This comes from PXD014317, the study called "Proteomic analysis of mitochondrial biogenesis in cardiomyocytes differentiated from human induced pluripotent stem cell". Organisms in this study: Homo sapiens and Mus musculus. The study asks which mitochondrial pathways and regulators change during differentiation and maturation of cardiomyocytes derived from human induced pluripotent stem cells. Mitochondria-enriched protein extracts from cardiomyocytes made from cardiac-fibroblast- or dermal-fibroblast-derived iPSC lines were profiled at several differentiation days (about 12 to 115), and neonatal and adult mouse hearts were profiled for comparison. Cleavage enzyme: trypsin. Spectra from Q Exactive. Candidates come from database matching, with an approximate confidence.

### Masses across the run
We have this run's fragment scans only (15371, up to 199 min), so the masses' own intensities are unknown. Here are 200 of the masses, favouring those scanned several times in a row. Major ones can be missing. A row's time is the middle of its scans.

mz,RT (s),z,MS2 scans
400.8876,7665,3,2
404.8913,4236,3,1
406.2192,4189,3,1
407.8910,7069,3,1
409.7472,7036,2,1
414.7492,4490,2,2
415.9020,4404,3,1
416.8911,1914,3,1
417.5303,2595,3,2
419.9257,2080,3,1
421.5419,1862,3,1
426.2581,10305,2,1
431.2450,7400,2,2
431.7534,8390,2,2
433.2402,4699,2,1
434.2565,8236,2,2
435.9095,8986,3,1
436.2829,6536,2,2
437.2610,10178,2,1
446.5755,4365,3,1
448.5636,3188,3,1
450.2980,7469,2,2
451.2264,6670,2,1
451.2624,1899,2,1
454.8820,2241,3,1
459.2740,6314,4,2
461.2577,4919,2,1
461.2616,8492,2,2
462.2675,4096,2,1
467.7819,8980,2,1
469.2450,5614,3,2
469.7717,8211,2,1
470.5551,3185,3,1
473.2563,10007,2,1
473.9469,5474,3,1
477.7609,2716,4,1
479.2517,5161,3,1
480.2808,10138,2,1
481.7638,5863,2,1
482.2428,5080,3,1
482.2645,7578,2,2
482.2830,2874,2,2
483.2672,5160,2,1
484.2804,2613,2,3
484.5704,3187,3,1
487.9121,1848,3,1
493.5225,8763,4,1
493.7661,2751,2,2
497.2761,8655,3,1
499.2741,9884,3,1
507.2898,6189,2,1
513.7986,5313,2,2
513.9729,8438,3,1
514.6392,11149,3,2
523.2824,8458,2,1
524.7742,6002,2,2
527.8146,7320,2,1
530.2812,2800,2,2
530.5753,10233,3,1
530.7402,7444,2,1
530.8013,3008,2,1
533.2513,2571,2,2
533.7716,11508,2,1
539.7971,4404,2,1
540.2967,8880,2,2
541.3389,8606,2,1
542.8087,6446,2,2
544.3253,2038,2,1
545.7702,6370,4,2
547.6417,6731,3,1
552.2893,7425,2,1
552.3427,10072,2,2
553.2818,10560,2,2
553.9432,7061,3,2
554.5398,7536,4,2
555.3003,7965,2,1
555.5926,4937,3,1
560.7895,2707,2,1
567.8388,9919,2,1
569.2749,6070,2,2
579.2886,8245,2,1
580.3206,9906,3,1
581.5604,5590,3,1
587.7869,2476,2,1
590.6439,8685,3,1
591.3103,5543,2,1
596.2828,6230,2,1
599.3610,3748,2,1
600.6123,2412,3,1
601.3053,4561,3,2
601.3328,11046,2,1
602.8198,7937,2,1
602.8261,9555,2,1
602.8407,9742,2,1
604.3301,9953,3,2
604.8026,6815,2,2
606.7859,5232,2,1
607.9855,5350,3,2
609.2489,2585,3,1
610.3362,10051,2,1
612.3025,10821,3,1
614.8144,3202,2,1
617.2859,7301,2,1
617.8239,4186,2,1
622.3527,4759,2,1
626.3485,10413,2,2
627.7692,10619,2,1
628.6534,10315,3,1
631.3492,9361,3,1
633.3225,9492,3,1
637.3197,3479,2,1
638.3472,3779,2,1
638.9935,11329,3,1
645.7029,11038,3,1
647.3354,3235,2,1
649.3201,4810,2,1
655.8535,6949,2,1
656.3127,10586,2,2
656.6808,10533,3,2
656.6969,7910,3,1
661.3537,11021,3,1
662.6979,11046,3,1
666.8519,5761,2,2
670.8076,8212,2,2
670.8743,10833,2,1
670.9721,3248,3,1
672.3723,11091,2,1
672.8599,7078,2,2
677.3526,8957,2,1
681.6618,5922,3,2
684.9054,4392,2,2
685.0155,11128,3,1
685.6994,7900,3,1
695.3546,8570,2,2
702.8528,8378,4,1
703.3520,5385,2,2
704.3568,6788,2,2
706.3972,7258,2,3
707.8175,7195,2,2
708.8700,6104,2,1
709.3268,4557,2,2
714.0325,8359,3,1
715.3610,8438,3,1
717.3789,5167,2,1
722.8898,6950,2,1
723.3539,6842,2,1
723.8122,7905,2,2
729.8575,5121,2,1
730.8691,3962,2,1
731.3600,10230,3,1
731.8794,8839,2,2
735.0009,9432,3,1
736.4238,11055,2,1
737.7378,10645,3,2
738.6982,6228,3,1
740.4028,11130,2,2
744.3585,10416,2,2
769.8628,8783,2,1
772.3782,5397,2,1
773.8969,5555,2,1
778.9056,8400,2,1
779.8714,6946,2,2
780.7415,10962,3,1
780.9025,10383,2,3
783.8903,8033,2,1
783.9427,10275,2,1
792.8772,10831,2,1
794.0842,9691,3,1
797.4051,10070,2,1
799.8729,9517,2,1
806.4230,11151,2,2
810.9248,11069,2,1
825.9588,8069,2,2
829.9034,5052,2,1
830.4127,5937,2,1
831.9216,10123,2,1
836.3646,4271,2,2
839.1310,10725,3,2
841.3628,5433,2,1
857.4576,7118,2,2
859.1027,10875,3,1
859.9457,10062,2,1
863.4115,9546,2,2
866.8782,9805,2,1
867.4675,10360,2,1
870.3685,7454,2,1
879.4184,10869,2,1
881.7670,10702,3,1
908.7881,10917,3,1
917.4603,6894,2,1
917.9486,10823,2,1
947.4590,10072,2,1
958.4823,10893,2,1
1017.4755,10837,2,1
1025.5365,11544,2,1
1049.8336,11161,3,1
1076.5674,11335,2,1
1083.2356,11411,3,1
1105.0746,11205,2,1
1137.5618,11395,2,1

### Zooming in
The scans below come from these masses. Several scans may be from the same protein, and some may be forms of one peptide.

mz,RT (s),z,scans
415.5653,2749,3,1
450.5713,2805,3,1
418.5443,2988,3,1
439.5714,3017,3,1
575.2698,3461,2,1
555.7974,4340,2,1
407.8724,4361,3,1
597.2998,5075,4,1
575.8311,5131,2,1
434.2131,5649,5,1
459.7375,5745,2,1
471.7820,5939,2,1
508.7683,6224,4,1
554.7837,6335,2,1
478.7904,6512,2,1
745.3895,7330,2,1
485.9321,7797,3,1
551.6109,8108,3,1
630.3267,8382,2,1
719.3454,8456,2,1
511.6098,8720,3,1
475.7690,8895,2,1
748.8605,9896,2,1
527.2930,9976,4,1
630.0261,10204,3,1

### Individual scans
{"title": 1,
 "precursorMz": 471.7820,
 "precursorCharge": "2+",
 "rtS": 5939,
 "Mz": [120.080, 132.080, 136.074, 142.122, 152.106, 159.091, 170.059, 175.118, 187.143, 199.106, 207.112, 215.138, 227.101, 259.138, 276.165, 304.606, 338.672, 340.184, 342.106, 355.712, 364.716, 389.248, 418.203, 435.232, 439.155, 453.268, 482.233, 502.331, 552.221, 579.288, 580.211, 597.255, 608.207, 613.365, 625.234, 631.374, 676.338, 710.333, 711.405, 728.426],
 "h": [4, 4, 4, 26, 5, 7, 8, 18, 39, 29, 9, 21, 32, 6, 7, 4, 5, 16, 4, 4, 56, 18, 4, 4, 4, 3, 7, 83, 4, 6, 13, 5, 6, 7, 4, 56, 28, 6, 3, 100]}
Interpreted peaks:
ion	m/z
y1 +R	175.118
y2 +T	276.165
y3 +L	389.248
y4 +L	502.331
y5 +E	631.374
y6 +P	728.426
y6²⁺	364.716
b2 +IT	215.138
y2-NH3	259.138
y5-H2O	613.365
y6-NH3	711.405
y6-H2O²⁺	355.712
a2	187.143
internal TP	199.106
internal PE	227.101
internal PEL	340.184
internal PELL	453.268
Rank 1: ITPELLTR
How sure: 99%

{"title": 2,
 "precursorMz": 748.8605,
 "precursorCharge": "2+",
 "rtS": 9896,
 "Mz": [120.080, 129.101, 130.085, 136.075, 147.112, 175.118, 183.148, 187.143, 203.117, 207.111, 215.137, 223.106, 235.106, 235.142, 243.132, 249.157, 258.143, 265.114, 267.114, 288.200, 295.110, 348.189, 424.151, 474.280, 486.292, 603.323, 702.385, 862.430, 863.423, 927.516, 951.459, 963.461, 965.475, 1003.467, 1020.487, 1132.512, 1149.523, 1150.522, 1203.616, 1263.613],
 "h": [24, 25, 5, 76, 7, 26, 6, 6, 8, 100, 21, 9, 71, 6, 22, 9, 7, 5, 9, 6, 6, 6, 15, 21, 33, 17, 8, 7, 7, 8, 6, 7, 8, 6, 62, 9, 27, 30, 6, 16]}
Interpreted peaks:
ion	m/z
y1 +R	175.118
y2 +L	288.200
y3 +W	474.280
y4 +E	603.323
y5 +V	702.385
y6 +C[Carbamidomethyl]	862.430
y7 +T	963.461
y8 +G	1020.487
y9 +E	1149.523
b2 +AY	235.106
b3 +L	348.189
y8-NH3	1003.467
y9-NH3	1132.512
a2	207.111
internal LE-CO	215.137
internal LE	243.132
immonium Y	136.075
y9+i	1150.522
Rank 1: AYLEGTC[Carbamidomethyl]VEWLR
How sure: 99%

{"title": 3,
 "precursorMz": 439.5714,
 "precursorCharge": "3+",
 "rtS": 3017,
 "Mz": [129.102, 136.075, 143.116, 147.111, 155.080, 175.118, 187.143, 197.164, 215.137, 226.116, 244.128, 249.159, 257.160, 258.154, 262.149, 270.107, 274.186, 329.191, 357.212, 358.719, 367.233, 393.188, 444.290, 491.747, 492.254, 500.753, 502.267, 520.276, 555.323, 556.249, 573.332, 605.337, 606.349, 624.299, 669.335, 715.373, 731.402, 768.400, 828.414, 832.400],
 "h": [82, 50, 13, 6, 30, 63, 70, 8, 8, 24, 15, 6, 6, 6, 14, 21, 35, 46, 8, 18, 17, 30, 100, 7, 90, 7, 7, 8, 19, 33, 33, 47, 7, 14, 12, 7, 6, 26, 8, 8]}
Interpreted peaks:
ion	m/z
y1 +R	175.118
y3 +AM[Oxidation]	393.188
y4 +Y	556.249
y5 +L	669.335
y6 +Y	832.400
b3 +KID	357.212
y2-CH4SO	258.154
y3-CH4SO	329.191
y4-CH4SO	492.254
y5-CH4SO	605.337
y6-CH4SO	768.400
internal IDKY	520.276
immonium Y	136.075
Rank 1: KIDKYLYAM[Oxidation]R
How sure: 99%

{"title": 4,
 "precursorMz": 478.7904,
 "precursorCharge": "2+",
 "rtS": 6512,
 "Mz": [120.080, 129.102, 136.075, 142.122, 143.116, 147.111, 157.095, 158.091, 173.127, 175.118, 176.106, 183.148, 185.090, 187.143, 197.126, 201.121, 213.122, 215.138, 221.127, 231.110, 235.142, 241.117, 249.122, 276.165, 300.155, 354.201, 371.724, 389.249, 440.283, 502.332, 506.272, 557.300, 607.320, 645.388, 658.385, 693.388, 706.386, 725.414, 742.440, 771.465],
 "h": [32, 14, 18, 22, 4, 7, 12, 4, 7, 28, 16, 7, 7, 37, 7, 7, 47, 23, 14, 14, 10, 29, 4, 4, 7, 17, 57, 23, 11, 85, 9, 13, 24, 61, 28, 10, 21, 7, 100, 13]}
Relative to scan 1, this peptide measures about 14.02 Da heavier. Shared peaks include that scan's b2, y1, y2, y3 and y4. Shifted by that mass, divided by the ion's charge: that scan's y5 to 645.388, y6 to 742.440, y6²⁺ to 371.724.
Interpreted peaks:
ion	m/z
y1 +R	175.118
y2 +T	276.165
y3 +L	389.249
y4 +L	502.332
y5 +E[Methyl]	645.388
y6 +P	742.440
y6²⁺	371.724
b2 +IT	215.138
y1-NH3	158.091
y6-NH3	725.414
b2-H2O	197.126
a2	187.143
internal PE[Methyl]-CO	213.122
internal PE[Methyl]	241.117
internal PE[Methyl]L	354.201
Rank 1: ITPE[Methyl]LLTR
How sure: 90%

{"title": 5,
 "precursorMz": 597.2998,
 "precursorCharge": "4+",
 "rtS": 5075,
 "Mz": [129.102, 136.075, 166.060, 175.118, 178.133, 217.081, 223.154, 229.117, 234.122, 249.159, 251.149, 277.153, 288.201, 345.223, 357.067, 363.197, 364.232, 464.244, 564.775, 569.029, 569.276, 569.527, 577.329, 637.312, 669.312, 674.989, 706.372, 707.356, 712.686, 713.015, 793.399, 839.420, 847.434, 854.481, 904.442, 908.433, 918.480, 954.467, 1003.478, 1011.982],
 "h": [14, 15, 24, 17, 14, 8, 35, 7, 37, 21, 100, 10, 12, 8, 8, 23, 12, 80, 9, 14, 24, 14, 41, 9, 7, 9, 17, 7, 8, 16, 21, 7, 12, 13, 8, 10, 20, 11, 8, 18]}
Interpreted peaks:
ion	m/z
y1 +R	175.118
y3 +ST	363.197
y4 +T	464.244
y5 +I	577.329
y6 +E	706.372
y7 +S	793.399
y8 +D	908.433
y14²⁺	839.420
y16²⁺ +TE	954.467
y17²⁺ +D	1011.982
y17³⁺	674.989
y18³⁺ +I	712.686
y19⁴⁺ +H	569.029
b2 +LH	251.149
b3 +I	364.232
b17-H2O²⁺	1003.478
a2	223.154
internal DT	217.081
internal ID	229.117
y19⁴⁺+i	569.276
y19⁴⁺+2i	569.527
y18³⁺+i	713.015
Rank 1: LHIDTENLREEKDSEITSTR
How sure: 99%

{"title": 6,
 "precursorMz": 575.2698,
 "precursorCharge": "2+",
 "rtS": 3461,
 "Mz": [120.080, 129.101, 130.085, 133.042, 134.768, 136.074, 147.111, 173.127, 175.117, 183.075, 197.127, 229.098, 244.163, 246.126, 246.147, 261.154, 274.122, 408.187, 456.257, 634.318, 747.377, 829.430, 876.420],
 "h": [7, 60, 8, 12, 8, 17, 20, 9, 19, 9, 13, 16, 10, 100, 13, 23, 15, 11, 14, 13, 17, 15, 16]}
Interpreted peaks:
ion	m/z
y1 +K	147.111
y2 +N	261.154
y7	747.377
y8 +E	876.420
b2 +C[Carbamidomethyl]L	274.122
y1-H2O	129.101
y1-NH3	130.085
a1	133.042
a2	246.126
Rank 1: C[Carbamidomethyl]LEGAC[Carbamidomethyl]VVNK
How sure: 85%
Could also be: other, probability 15%

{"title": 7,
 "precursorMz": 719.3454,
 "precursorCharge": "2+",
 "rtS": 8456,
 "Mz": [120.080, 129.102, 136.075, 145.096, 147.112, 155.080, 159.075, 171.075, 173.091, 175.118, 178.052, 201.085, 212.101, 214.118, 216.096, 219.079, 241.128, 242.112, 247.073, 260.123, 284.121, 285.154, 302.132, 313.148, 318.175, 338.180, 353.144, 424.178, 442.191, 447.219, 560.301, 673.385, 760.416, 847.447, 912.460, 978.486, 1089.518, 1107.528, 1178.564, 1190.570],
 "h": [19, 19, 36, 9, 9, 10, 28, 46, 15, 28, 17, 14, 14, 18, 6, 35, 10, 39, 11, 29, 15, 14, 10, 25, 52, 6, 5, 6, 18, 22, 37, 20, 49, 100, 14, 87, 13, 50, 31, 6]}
Interpreted peaks:
ion	m/z
y1 +R	175.118
y2 +E[Methyl]	318.175
y3 +E	447.219
y4 +L	560.301
y5 +I	673.385
y6 +S	760.416
y7 +S	847.447
y8 +M	978.486
y9 +E	1107.528
y10 +A	1178.564
b2 +TG	159.075
b3 +T	260.123
y9-H2O	1089.518
b3-H2O	242.112
b4-H2O	313.148
b5-H2O	442.191
internal TA-CO	145.096
internal TA-H2O	155.080
internal TA	173.091
internal AE	201.085
internal MS	219.079
internal TAE-H2O	284.121
internal TAE	302.132
Rank 1: TGTAEMSSILEE[Methyl]R
How sure: 85%
Could also be: TGTAEMSSILE[Methyl]ER, probability 5%

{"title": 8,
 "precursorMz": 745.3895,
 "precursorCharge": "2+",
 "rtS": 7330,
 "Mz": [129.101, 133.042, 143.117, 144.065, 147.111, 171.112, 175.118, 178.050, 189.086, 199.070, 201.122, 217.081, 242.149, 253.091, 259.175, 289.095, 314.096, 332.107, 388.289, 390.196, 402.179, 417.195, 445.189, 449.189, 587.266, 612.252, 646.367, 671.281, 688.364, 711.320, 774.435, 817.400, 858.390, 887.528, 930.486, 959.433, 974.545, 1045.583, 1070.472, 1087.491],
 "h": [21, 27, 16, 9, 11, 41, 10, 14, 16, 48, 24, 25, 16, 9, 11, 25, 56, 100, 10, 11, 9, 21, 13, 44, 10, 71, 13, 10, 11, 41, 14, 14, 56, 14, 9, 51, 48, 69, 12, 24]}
Interpreted peaks:
ion	m/z
y1 +K	147.111
y3 +LK	388.289
y5 +EE	646.367
y6 +Q	774.435
y8 +SL	974.545
y9 +A	1045.583
b2 +DT	217.081
b3 +D	332.107
b4 +I	445.189
y1-H2O	129.101
b2-H2O	199.070
b3-H2O	314.096
a2	189.086
a4	417.195
internal SL	201.122
internal LQ	242.149
Rank 1: DTDIASLQEELKK
How sure: 99%

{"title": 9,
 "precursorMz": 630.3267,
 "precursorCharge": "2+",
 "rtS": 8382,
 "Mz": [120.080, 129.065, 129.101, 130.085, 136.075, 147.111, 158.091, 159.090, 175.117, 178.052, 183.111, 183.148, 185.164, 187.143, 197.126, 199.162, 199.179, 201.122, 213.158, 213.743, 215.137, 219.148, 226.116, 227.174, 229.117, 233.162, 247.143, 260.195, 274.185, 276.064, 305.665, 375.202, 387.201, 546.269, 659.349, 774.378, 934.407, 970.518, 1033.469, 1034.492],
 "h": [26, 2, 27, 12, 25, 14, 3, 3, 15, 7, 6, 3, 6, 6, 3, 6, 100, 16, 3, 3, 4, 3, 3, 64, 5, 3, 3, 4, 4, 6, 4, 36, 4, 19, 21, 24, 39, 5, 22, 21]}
Interpreted peaks:
ion	m/z
y1 +K	147.111
y3 +PM	375.202
y5 +GN	546.269
y6 +L	659.349
y7 +D	774.378
y8 +C[Carbamidomethyl]	934.407
y9 +V	1033.469
b2 +LL	227.174
y1-H2O	129.101
y1-NH3	130.085
a2	199.179
internal LV-CO	185.164
internal DL-CO	201.122
internal LV	213.158
internal DL	229.117
internal C[Carbamidomethyl]D	276.064
Rank 1: LLVC[Carbamidomethyl]DLGNPMK
How sure: 99%

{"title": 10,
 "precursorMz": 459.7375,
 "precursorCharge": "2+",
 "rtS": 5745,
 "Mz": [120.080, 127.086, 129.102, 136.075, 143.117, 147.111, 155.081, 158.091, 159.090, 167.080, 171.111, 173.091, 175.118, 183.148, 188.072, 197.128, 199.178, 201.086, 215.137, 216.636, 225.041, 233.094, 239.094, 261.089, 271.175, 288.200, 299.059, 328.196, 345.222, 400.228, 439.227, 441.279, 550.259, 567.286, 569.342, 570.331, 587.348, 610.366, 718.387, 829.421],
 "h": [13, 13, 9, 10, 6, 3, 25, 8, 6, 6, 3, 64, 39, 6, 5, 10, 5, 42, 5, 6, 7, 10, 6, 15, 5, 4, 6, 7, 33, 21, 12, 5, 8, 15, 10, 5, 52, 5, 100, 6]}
Interpreted peaks:
ion	m/z
y1 +R	175.118
y2 +L	288.200
y3 +G	345.222
y5 +EL	587.348
y6 +M	718.387
b2 +AE	201.086
y1-NH3	158.091
y2-NH3	271.175
y3-NH3	328.196
y4-NH3	441.279
y5-H2O	569.342
y7-H2O	829.421
a2	173.091
internal LG-CO	143.117
internal LG	171.111
internal EM-CO	233.094
internal EM	261.089
Rank 1: AEMELGLR
How sure: 99%

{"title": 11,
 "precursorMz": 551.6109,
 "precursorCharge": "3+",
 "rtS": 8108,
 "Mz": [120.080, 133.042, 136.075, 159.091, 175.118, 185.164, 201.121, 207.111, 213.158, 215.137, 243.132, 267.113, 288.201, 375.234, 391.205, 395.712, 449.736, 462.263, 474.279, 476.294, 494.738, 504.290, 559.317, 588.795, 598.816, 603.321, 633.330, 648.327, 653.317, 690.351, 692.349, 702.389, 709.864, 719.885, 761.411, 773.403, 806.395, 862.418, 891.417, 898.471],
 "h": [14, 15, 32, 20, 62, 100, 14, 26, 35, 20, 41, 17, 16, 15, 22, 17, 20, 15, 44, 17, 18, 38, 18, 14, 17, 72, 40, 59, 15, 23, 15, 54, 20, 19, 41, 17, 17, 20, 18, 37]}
Against scan 2, this peptide measures about 156.10 Da heavier. The peaks in common include that scan's y1, y2, y3, y4, y5 and y6. Shifted by that mass: scan 2's b2 to 391.205 (b3 here), b3 to 504.290 (b4 here).
Interpreted peaks:
ion	m/z
y1 +R	175.118
y2 +L	288.201
y3 +W	474.279
y4 +E	603.321
y5 +V	702.389
y6 +C[Carbamidomethyl]	862.418
b3 +RAY	391.205
b4 +L	504.290
b5 +E	633.330
b6 +G	690.351
a4	476.294
internal LE-CO	215.137
internal LE	243.132
immonium C(cam)	133.042
immonium Y	136.075
immonium W	159.091
Rank 1: RAYLEGTC[Carbamidomethyl]VEWLR
How sure: 99%
Another precursor seems to contribute: LVLEVAQHLGESTVR (3+), giving b2 213.158, y3 375.234, y4 462.263, y6 648.327, y7 761.411, y8 898.471

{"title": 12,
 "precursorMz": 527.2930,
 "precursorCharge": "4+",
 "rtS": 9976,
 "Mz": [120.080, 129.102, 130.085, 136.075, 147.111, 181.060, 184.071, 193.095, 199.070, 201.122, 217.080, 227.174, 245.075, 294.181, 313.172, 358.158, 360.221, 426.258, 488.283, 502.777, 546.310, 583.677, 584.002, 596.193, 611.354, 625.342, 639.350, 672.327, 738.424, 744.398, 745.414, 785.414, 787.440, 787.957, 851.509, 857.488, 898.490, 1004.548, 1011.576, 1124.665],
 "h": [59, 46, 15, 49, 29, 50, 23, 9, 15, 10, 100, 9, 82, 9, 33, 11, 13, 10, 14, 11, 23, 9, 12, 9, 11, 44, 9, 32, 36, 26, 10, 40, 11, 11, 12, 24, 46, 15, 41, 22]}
Interpreted peaks:
ion	m/z
y1 +K	147.111
y4 +AAA	360.221
y5 +Q	488.283
y6 +H	625.342
y6²⁺	313.172
y7 +L	738.424
y8 +L	851.509
y8²⁺	426.258
y16³⁺	583.677
b2 +DE	245.075
b3 +L	358.158
b7	785.414
y1-H2O	129.102
y1-NH3	130.085
y2-NH3	201.122
a2	217.080
internal LL	227.174
Rank 1: DELLSARDEILLLHQAAAK
How sure: 99%

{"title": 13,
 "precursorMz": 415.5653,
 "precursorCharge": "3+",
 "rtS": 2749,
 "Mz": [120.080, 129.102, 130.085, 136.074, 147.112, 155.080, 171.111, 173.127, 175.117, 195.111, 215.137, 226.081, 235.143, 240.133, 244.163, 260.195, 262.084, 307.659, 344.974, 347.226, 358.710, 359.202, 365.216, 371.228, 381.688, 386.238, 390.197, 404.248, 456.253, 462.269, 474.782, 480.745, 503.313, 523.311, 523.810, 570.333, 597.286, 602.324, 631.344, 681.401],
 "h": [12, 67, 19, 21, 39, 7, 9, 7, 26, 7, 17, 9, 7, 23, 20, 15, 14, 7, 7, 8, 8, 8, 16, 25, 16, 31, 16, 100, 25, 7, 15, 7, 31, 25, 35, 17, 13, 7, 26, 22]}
Interpreted peaks:
ion	m/z
y1 +K	147.112
y2 +L	260.195
y3 +S	347.226
y4 +G	404.248
y5 +V	503.313
b3 +KEL	371.228
b5²⁺ +EN	307.659
y1-H2O	129.102
y1-NH3	130.085
y4-H2O	386.238
b2-H2O	240.133
b5-NH3	597.286
Rank 1: KELENQVGSLK
How sure: 99%

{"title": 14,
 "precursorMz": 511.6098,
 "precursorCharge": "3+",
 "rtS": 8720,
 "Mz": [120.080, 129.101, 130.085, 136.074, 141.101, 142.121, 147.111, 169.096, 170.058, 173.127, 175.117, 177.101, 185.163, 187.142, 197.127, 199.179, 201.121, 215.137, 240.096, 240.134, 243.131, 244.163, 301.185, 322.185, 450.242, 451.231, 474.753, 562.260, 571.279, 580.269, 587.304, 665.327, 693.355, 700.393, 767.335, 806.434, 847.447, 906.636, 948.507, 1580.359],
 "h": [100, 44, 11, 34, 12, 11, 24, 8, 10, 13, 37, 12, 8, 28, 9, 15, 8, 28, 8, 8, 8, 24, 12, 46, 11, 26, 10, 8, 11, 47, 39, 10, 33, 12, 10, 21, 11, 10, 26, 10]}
Interpreted peaks:
ion	m/z
y1 +R	175.117
y3 +FQ	450.242
y4 +H	587.304
y5 +L	700.393
y6 +F	847.447
y7 +T	948.507
y7²⁺	474.753
b2 +IT	215.137
b2-H2O	197.127
a2	187.142
immonium F	120.080
Rank 1: ITQELTFLHFQR
How sure: 99%

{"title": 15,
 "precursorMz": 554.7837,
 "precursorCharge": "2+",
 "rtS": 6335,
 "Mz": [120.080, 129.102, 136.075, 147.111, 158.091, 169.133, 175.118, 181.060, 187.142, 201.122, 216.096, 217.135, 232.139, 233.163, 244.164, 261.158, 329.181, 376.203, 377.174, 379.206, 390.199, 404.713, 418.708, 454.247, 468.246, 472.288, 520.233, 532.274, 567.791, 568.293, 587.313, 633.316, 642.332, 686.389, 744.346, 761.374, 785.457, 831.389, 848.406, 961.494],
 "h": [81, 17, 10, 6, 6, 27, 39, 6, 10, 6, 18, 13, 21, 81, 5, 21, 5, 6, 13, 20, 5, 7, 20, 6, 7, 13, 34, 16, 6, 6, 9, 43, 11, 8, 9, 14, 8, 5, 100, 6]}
Interpreted peaks:
ion	m/z
y1 +R	175.118
y3 +SD	377.174
y4 +E[Methyl]	520.233
y5 +I	633.316
y6 +Q	761.374
y7 +S	848.406
y8 +L	961.494
b2 +FL	261.158
y1-NH3	158.091
y6-NH3	744.346
a2	233.163
internal LS	201.122
internal SQ	216.096
internal LSQ	329.181
immonium F	120.080
Rank 1: FLSQIE[Methyl]SDR
How sure: 90%

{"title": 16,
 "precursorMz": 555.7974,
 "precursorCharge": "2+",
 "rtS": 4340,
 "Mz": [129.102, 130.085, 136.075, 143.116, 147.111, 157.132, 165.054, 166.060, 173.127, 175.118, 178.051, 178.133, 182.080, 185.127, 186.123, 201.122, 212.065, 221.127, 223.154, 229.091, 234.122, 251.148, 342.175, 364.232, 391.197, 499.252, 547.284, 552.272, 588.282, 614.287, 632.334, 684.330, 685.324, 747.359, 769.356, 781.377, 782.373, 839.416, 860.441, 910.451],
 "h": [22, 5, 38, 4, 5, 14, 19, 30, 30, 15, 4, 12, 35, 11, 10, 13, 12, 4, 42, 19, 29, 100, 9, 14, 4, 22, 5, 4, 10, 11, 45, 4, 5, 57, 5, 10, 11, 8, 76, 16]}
Compared with scan 5, this peptide measures about 1275.59 Da lighter. The peaks in common include that scan's b2, b3 and y1.
Interpreted peaks:
ion	m/z
y1 +R	175.118
y5	632.334
y6 +D	747.359
y7 +I	860.441
y8²⁺ +H	499.252
b2 +LH	251.148
b3 +I	364.232
a2	223.154
p-NH3²⁺	547.284
Rank 1: LHIDTENLR
How sure: 99%

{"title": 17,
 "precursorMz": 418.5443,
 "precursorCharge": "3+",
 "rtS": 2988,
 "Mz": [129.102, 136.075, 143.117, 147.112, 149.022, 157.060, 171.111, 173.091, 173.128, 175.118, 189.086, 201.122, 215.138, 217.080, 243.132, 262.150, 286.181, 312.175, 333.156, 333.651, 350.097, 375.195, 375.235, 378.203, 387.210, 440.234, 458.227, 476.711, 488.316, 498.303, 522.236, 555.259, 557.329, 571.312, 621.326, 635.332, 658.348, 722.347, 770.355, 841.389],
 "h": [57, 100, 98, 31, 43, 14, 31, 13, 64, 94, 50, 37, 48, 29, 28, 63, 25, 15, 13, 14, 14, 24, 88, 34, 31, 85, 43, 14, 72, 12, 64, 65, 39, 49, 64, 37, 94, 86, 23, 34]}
Interpreted peaks:
ion	m/z
y1 +R	175.118
y2 +H	312.175
y4 +GA	440.234
y5 +D	555.259
y7 +SQ	770.355
y8 +A	841.389
b2 +GL	171.111
b6	571.312
y6-H2O²⁺	333.156
y6-NH3²⁺	333.651
y9-H2O²⁺	476.711
a2	143.117
Rank 1: GLLEASQDGAHR
How sure: 99%

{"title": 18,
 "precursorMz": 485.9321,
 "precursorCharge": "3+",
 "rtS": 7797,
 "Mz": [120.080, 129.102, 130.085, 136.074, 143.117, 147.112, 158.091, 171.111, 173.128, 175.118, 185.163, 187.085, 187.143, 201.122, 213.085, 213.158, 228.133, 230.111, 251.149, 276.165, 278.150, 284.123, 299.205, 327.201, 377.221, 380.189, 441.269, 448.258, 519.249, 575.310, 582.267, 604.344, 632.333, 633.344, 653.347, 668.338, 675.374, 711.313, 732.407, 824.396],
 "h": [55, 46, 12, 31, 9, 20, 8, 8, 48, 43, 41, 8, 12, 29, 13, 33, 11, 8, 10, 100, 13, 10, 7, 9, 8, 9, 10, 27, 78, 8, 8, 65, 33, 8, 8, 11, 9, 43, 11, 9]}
Interpreted peaks:
ion	m/z
y1 +K	147.112
y2 +M	278.150
y3 +V	377.221
y4 +A	448.258
y6 +GV	604.344
y7 +A	675.374
y8 +G	732.407
b2 +VL	213.158
b4 +VE	441.269
b6 +PD	653.347
y1-H2O	129.102
y1-NH3	130.085
a2	185.163
internal AGV	228.133
internal PDA	284.123
internal GVAV	327.201
Rank 1: VLVEPDAGAGVAVMK
How sure: 99%
Another precursor seems to contribute: HLEMAEILGADTR (3+), giving y1 175.118, b2 251.149, y2 276.165, b3 380.189, y5 519.249, b5 582.267, y6 632.333, b6 711.313, b7 824.396

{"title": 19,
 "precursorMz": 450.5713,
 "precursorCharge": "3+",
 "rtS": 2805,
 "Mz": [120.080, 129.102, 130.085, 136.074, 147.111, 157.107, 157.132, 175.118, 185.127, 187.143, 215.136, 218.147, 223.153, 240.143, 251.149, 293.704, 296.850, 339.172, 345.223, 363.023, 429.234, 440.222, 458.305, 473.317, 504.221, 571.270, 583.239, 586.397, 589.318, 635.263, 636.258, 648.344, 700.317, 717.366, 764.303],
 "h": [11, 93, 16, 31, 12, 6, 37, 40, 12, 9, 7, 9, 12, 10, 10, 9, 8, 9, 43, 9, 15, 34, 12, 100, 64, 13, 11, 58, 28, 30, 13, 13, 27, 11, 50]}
Interpreted peaks:
ion	m/z
y1 +K	147.111
y4 +GLR	473.317
y5 +L	586.397
y5²⁺	293.704
b4	504.221
b5 +M	635.263
b6 +E	764.303
y1-H2O	129.102
y1-NH3	130.085
b2-CH4SO	240.143
b4-CH4SO	440.222
Rank 1: M[Oxidation]RAEMELGLRK
How sure: 98%

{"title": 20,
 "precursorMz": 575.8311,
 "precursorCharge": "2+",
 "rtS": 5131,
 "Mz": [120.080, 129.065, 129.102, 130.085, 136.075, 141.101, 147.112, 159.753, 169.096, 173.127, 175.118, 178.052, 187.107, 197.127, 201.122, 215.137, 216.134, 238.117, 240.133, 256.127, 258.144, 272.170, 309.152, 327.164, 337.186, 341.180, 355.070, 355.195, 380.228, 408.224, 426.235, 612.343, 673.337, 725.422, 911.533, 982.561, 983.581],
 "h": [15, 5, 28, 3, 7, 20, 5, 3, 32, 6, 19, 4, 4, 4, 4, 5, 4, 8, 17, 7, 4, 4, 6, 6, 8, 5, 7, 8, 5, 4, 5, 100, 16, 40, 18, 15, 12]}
Interpreted peaks:
ion	m/z
y1 +R	175.118
y2 +P	272.170
y6	612.343
y7 +L	725.422
y9 +SV	911.533
y10 +A	982.561
b2 +AP	169.096
b3 +A	240.133
b4 +S	327.164
b5 +V	426.235
b4-H2O	309.152
b5-H2O	408.224
a2	141.101
internal SV	187.107
internal PAS-H2O	238.117
internal PAS	256.127
internal ASV	258.144
internal PAAT	341.180
internal PASV	355.195
Rank 1: APASVLPAATPR
How sure: 99%

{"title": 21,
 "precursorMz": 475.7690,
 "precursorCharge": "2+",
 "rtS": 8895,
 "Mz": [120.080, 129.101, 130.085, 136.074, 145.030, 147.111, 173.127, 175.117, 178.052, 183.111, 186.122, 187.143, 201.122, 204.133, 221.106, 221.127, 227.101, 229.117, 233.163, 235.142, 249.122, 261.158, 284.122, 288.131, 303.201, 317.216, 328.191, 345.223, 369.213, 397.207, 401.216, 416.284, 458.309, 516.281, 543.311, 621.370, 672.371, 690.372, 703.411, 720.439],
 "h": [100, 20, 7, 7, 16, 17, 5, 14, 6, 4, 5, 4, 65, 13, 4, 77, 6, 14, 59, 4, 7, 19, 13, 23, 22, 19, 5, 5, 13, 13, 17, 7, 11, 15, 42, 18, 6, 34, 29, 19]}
Interpreted peaks:
ion	m/z
y1 +K	147.111
y3 +GI	317.216
y5 +PE	543.311
y6 +F	690.372
b2 +FL	261.158
y1-H2O	129.101
y1-NH3	130.085
y6-H2O	672.371
a2	233.163
internal PEG	284.122
internal PEGI	397.207
immonium F	120.080
Rank 1: FLFPEGIK
How sure: 70%
Could also be: other, probability 30%

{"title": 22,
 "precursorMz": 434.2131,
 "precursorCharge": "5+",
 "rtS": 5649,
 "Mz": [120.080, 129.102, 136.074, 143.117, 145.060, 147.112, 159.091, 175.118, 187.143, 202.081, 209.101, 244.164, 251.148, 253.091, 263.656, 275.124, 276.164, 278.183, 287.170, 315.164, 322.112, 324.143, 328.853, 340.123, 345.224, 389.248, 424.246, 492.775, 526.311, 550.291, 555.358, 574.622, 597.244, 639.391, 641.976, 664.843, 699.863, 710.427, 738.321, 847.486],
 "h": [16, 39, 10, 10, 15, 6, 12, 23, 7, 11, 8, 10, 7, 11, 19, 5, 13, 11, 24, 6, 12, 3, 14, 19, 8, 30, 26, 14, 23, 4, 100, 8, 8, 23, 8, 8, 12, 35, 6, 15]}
Interpreted peaks:
ion	m/z
y1 +R	175.118
y2 +T	276.164
y3 +L	389.248
y4 +H	526.311
y4²⁺	263.656
y5 +L	639.391
y6 +A	710.427
y7 +H	847.486
y7²⁺	424.246
y8²⁺ +H	492.775
y8³⁺	328.853
y9²⁺ +D	550.291
y12²⁺ +ALD	699.863
y14³⁺ +HW	574.622
y16³⁺ +SD	641.976
b2 +SG	145.060
internal HA	209.101
internal LH	251.148
internal DH	253.091
internal HH	275.124
internal SDH-H2O	322.112
internal HW	324.143
internal SDH	340.123
immonium W	159.091
Rank 1: SGVSDHWALDDHHALHLTR
How sure: 99%

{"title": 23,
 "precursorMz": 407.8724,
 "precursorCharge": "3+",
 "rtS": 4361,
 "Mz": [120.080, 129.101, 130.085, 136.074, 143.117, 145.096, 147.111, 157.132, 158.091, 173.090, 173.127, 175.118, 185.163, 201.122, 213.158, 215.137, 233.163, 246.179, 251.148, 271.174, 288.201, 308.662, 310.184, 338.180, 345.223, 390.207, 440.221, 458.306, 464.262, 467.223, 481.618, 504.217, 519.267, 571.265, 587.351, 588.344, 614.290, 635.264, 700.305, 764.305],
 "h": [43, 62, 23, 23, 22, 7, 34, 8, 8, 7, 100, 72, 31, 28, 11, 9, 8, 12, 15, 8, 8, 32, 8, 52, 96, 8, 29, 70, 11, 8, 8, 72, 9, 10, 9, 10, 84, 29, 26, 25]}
Relative to scan 19, this peptide measures about 128.10 Da lighter. The peaks in common include scan 19's b4, b5 and b6. Shifted by that mass: scan 19's y4 to 345.223 (y3 here), y5 to 458.306 (y4 here).
Interpreted peaks:
ion	m/z
y1 +R	175.118
y2 +L	288.201
y3 +G	345.223
y4 +L	458.306
y5 +E	587.351
b4	504.217
b5 +M	635.264
b6 +E	764.305
y1-NH3	158.091
y2-NH3	271.174
b4-CH4SO	440.221
b5-CH4SO	571.265
b6-CH4SO	700.305
Rank 1: M[Oxidation]RAEMELGLR
How sure: 95%

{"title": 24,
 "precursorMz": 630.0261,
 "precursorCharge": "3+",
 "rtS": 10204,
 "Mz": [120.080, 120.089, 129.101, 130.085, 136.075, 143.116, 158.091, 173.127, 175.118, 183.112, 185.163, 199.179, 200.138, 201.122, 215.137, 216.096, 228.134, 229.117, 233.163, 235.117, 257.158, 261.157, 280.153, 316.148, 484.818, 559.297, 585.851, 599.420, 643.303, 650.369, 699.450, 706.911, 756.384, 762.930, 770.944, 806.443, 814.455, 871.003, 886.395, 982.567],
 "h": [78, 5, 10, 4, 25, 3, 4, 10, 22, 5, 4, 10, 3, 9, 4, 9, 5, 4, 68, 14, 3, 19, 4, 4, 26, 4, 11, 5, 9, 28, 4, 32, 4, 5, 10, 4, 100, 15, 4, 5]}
Interpreted peaks:
ion	m/z
y1 +R	175.118
y6	699.450
y8²⁺ +RL	484.818
y10²⁺ +SD	585.851
y11²⁺ +E	650.369
y12²⁺ +I	706.911
y13²⁺ +Q	770.944
y14²⁺ +S	814.455
y15²⁺ +L	871.003
b2 +FL	261.157
y1-NH3	158.091
y2-NH3	257.158
a2	233.163
internal LS-CO	173.127
internal LS-H2O	183.112
internal QV-CO	200.138
internal LS	201.122
internal SQ	216.096
internal QV	228.134
immonium F	120.080
Rank 1: FLSQIESDRLALLQVR
How sure: 99%

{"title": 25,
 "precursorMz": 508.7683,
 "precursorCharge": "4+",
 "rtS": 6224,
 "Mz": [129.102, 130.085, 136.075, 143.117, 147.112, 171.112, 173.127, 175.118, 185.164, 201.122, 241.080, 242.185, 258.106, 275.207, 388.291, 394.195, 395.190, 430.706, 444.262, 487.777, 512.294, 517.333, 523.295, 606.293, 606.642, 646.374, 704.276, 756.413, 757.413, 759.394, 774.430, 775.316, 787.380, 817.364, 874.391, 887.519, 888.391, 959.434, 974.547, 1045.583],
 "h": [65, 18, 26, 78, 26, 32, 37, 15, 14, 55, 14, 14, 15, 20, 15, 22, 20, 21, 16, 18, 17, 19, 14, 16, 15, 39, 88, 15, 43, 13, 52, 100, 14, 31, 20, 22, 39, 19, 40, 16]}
Compared with scan 8, the neutral mass is about 542.28 Da heavier. The peaks in common include that scan's y1, y3, y5, y6, y8 and y9. Shifted by that mass: that scan's b3 to 874.391 (b8 here).
Interpreted peaks:
ion	m/z
y1 +K	147.112
y2 +K	275.207
y3 +L	388.291
y4 +E	517.333
y5 +E	646.374
y6 +Q	774.430
y7 +L	887.519
y7²⁺	444.262
y8 +S	974.547
y8²⁺	487.777
y9 +A	1045.583
y9²⁺	523.295
b2 +VA	171.112
b8	874.391
y1-H2O	129.102
y1-NH3	130.085
a2	143.117
internal SL-CO	173.127
internal SL	201.122
internal LK	242.185
internal QE	258.106
Rank 1: VASERDTDIASLQEELKK
How sure: 99%

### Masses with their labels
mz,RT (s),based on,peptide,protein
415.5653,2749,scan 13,KELENQVGSLK,SLMAP
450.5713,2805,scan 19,M[Oxidation]RAEMELGLRK,HK1
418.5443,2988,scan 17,GLLEASQDGAHR,HHATL
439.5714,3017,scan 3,KIDKYLYAM[Oxidation]R,HK1
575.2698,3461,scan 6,C[Carbamidomethyl]LEGAC[Carbamidomethyl]VVNK,LRP1
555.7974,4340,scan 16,LHIDTENLR,SLMAP
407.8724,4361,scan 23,M[Oxidation]RAEMELGLR,HK1
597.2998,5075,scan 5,LHIDTENLREEKDSEITSTR,SLMAP
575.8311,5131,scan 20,APASVLPAATPR,PRKAR2A
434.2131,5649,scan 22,SGVSDHWALDDHHALHLTR,MCCC2
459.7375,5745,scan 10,AEMELGLR,HK1
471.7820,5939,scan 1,ITPELLTR,HK1
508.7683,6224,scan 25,VASERDTDIASLQEELKK,SLMAP
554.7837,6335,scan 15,FLSQIE[Methyl]SDR,HK1 (or a close relative)
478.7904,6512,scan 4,ITPE[Methyl]LLTR,HK1
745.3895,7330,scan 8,DTDIASLQEELKK,SLMAP
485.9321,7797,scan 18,VLVEPDAGAGVAVMK,ECI1
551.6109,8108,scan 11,RAYLEGTC[Carbamidomethyl]VEWLR,HLA-C (or a close relative)
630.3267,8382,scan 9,LLVC[Carbamidomethyl]DLGNPMK,ITGA5
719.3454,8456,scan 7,TGTAEMSSILEE[Methyl]R (site uncertain),ATP5F1A
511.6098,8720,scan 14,ITQELTFLHFQR,FASTKD1
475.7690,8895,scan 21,FLFPEGIK (uncertain),"ALDH1L2 (or a close relative), if the peptide is right"
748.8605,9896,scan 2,AYLEGTC[Carbamidomethyl]VEWLR,HLA-C (or a close relative)
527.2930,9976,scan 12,DELLSARDEILLLHQAAAK,SLMAP
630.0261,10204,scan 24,FLSQIESDRLALLQVR,HK1 (or a close relative)

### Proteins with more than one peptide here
- Scans 1, 3, 4, 10, 15, 19, 23 and 24: 7 peptides of Hexokinase-1 (HK1, P19367). These scans cover residues 21-30, 324-331, 491-501 and 786-801 of its 917 residues. 2 of the peptides could also come from a close relative.
- Scans 2 and 11: 2 peptides of HLA class I histocompatibility antigen, C alpha chain (HLA-C, P10321). These scans cover residues 181-193 of its 366 residues. Each could also come from a close relative.
- Scans 5, 8, 12, 13, 16 and 25: 6 peptides of Sarcolemmal membrane-associated protein (SLMAP, Q14BN4). These scans cover residues 555-611 and 716-726 of its 828 residues.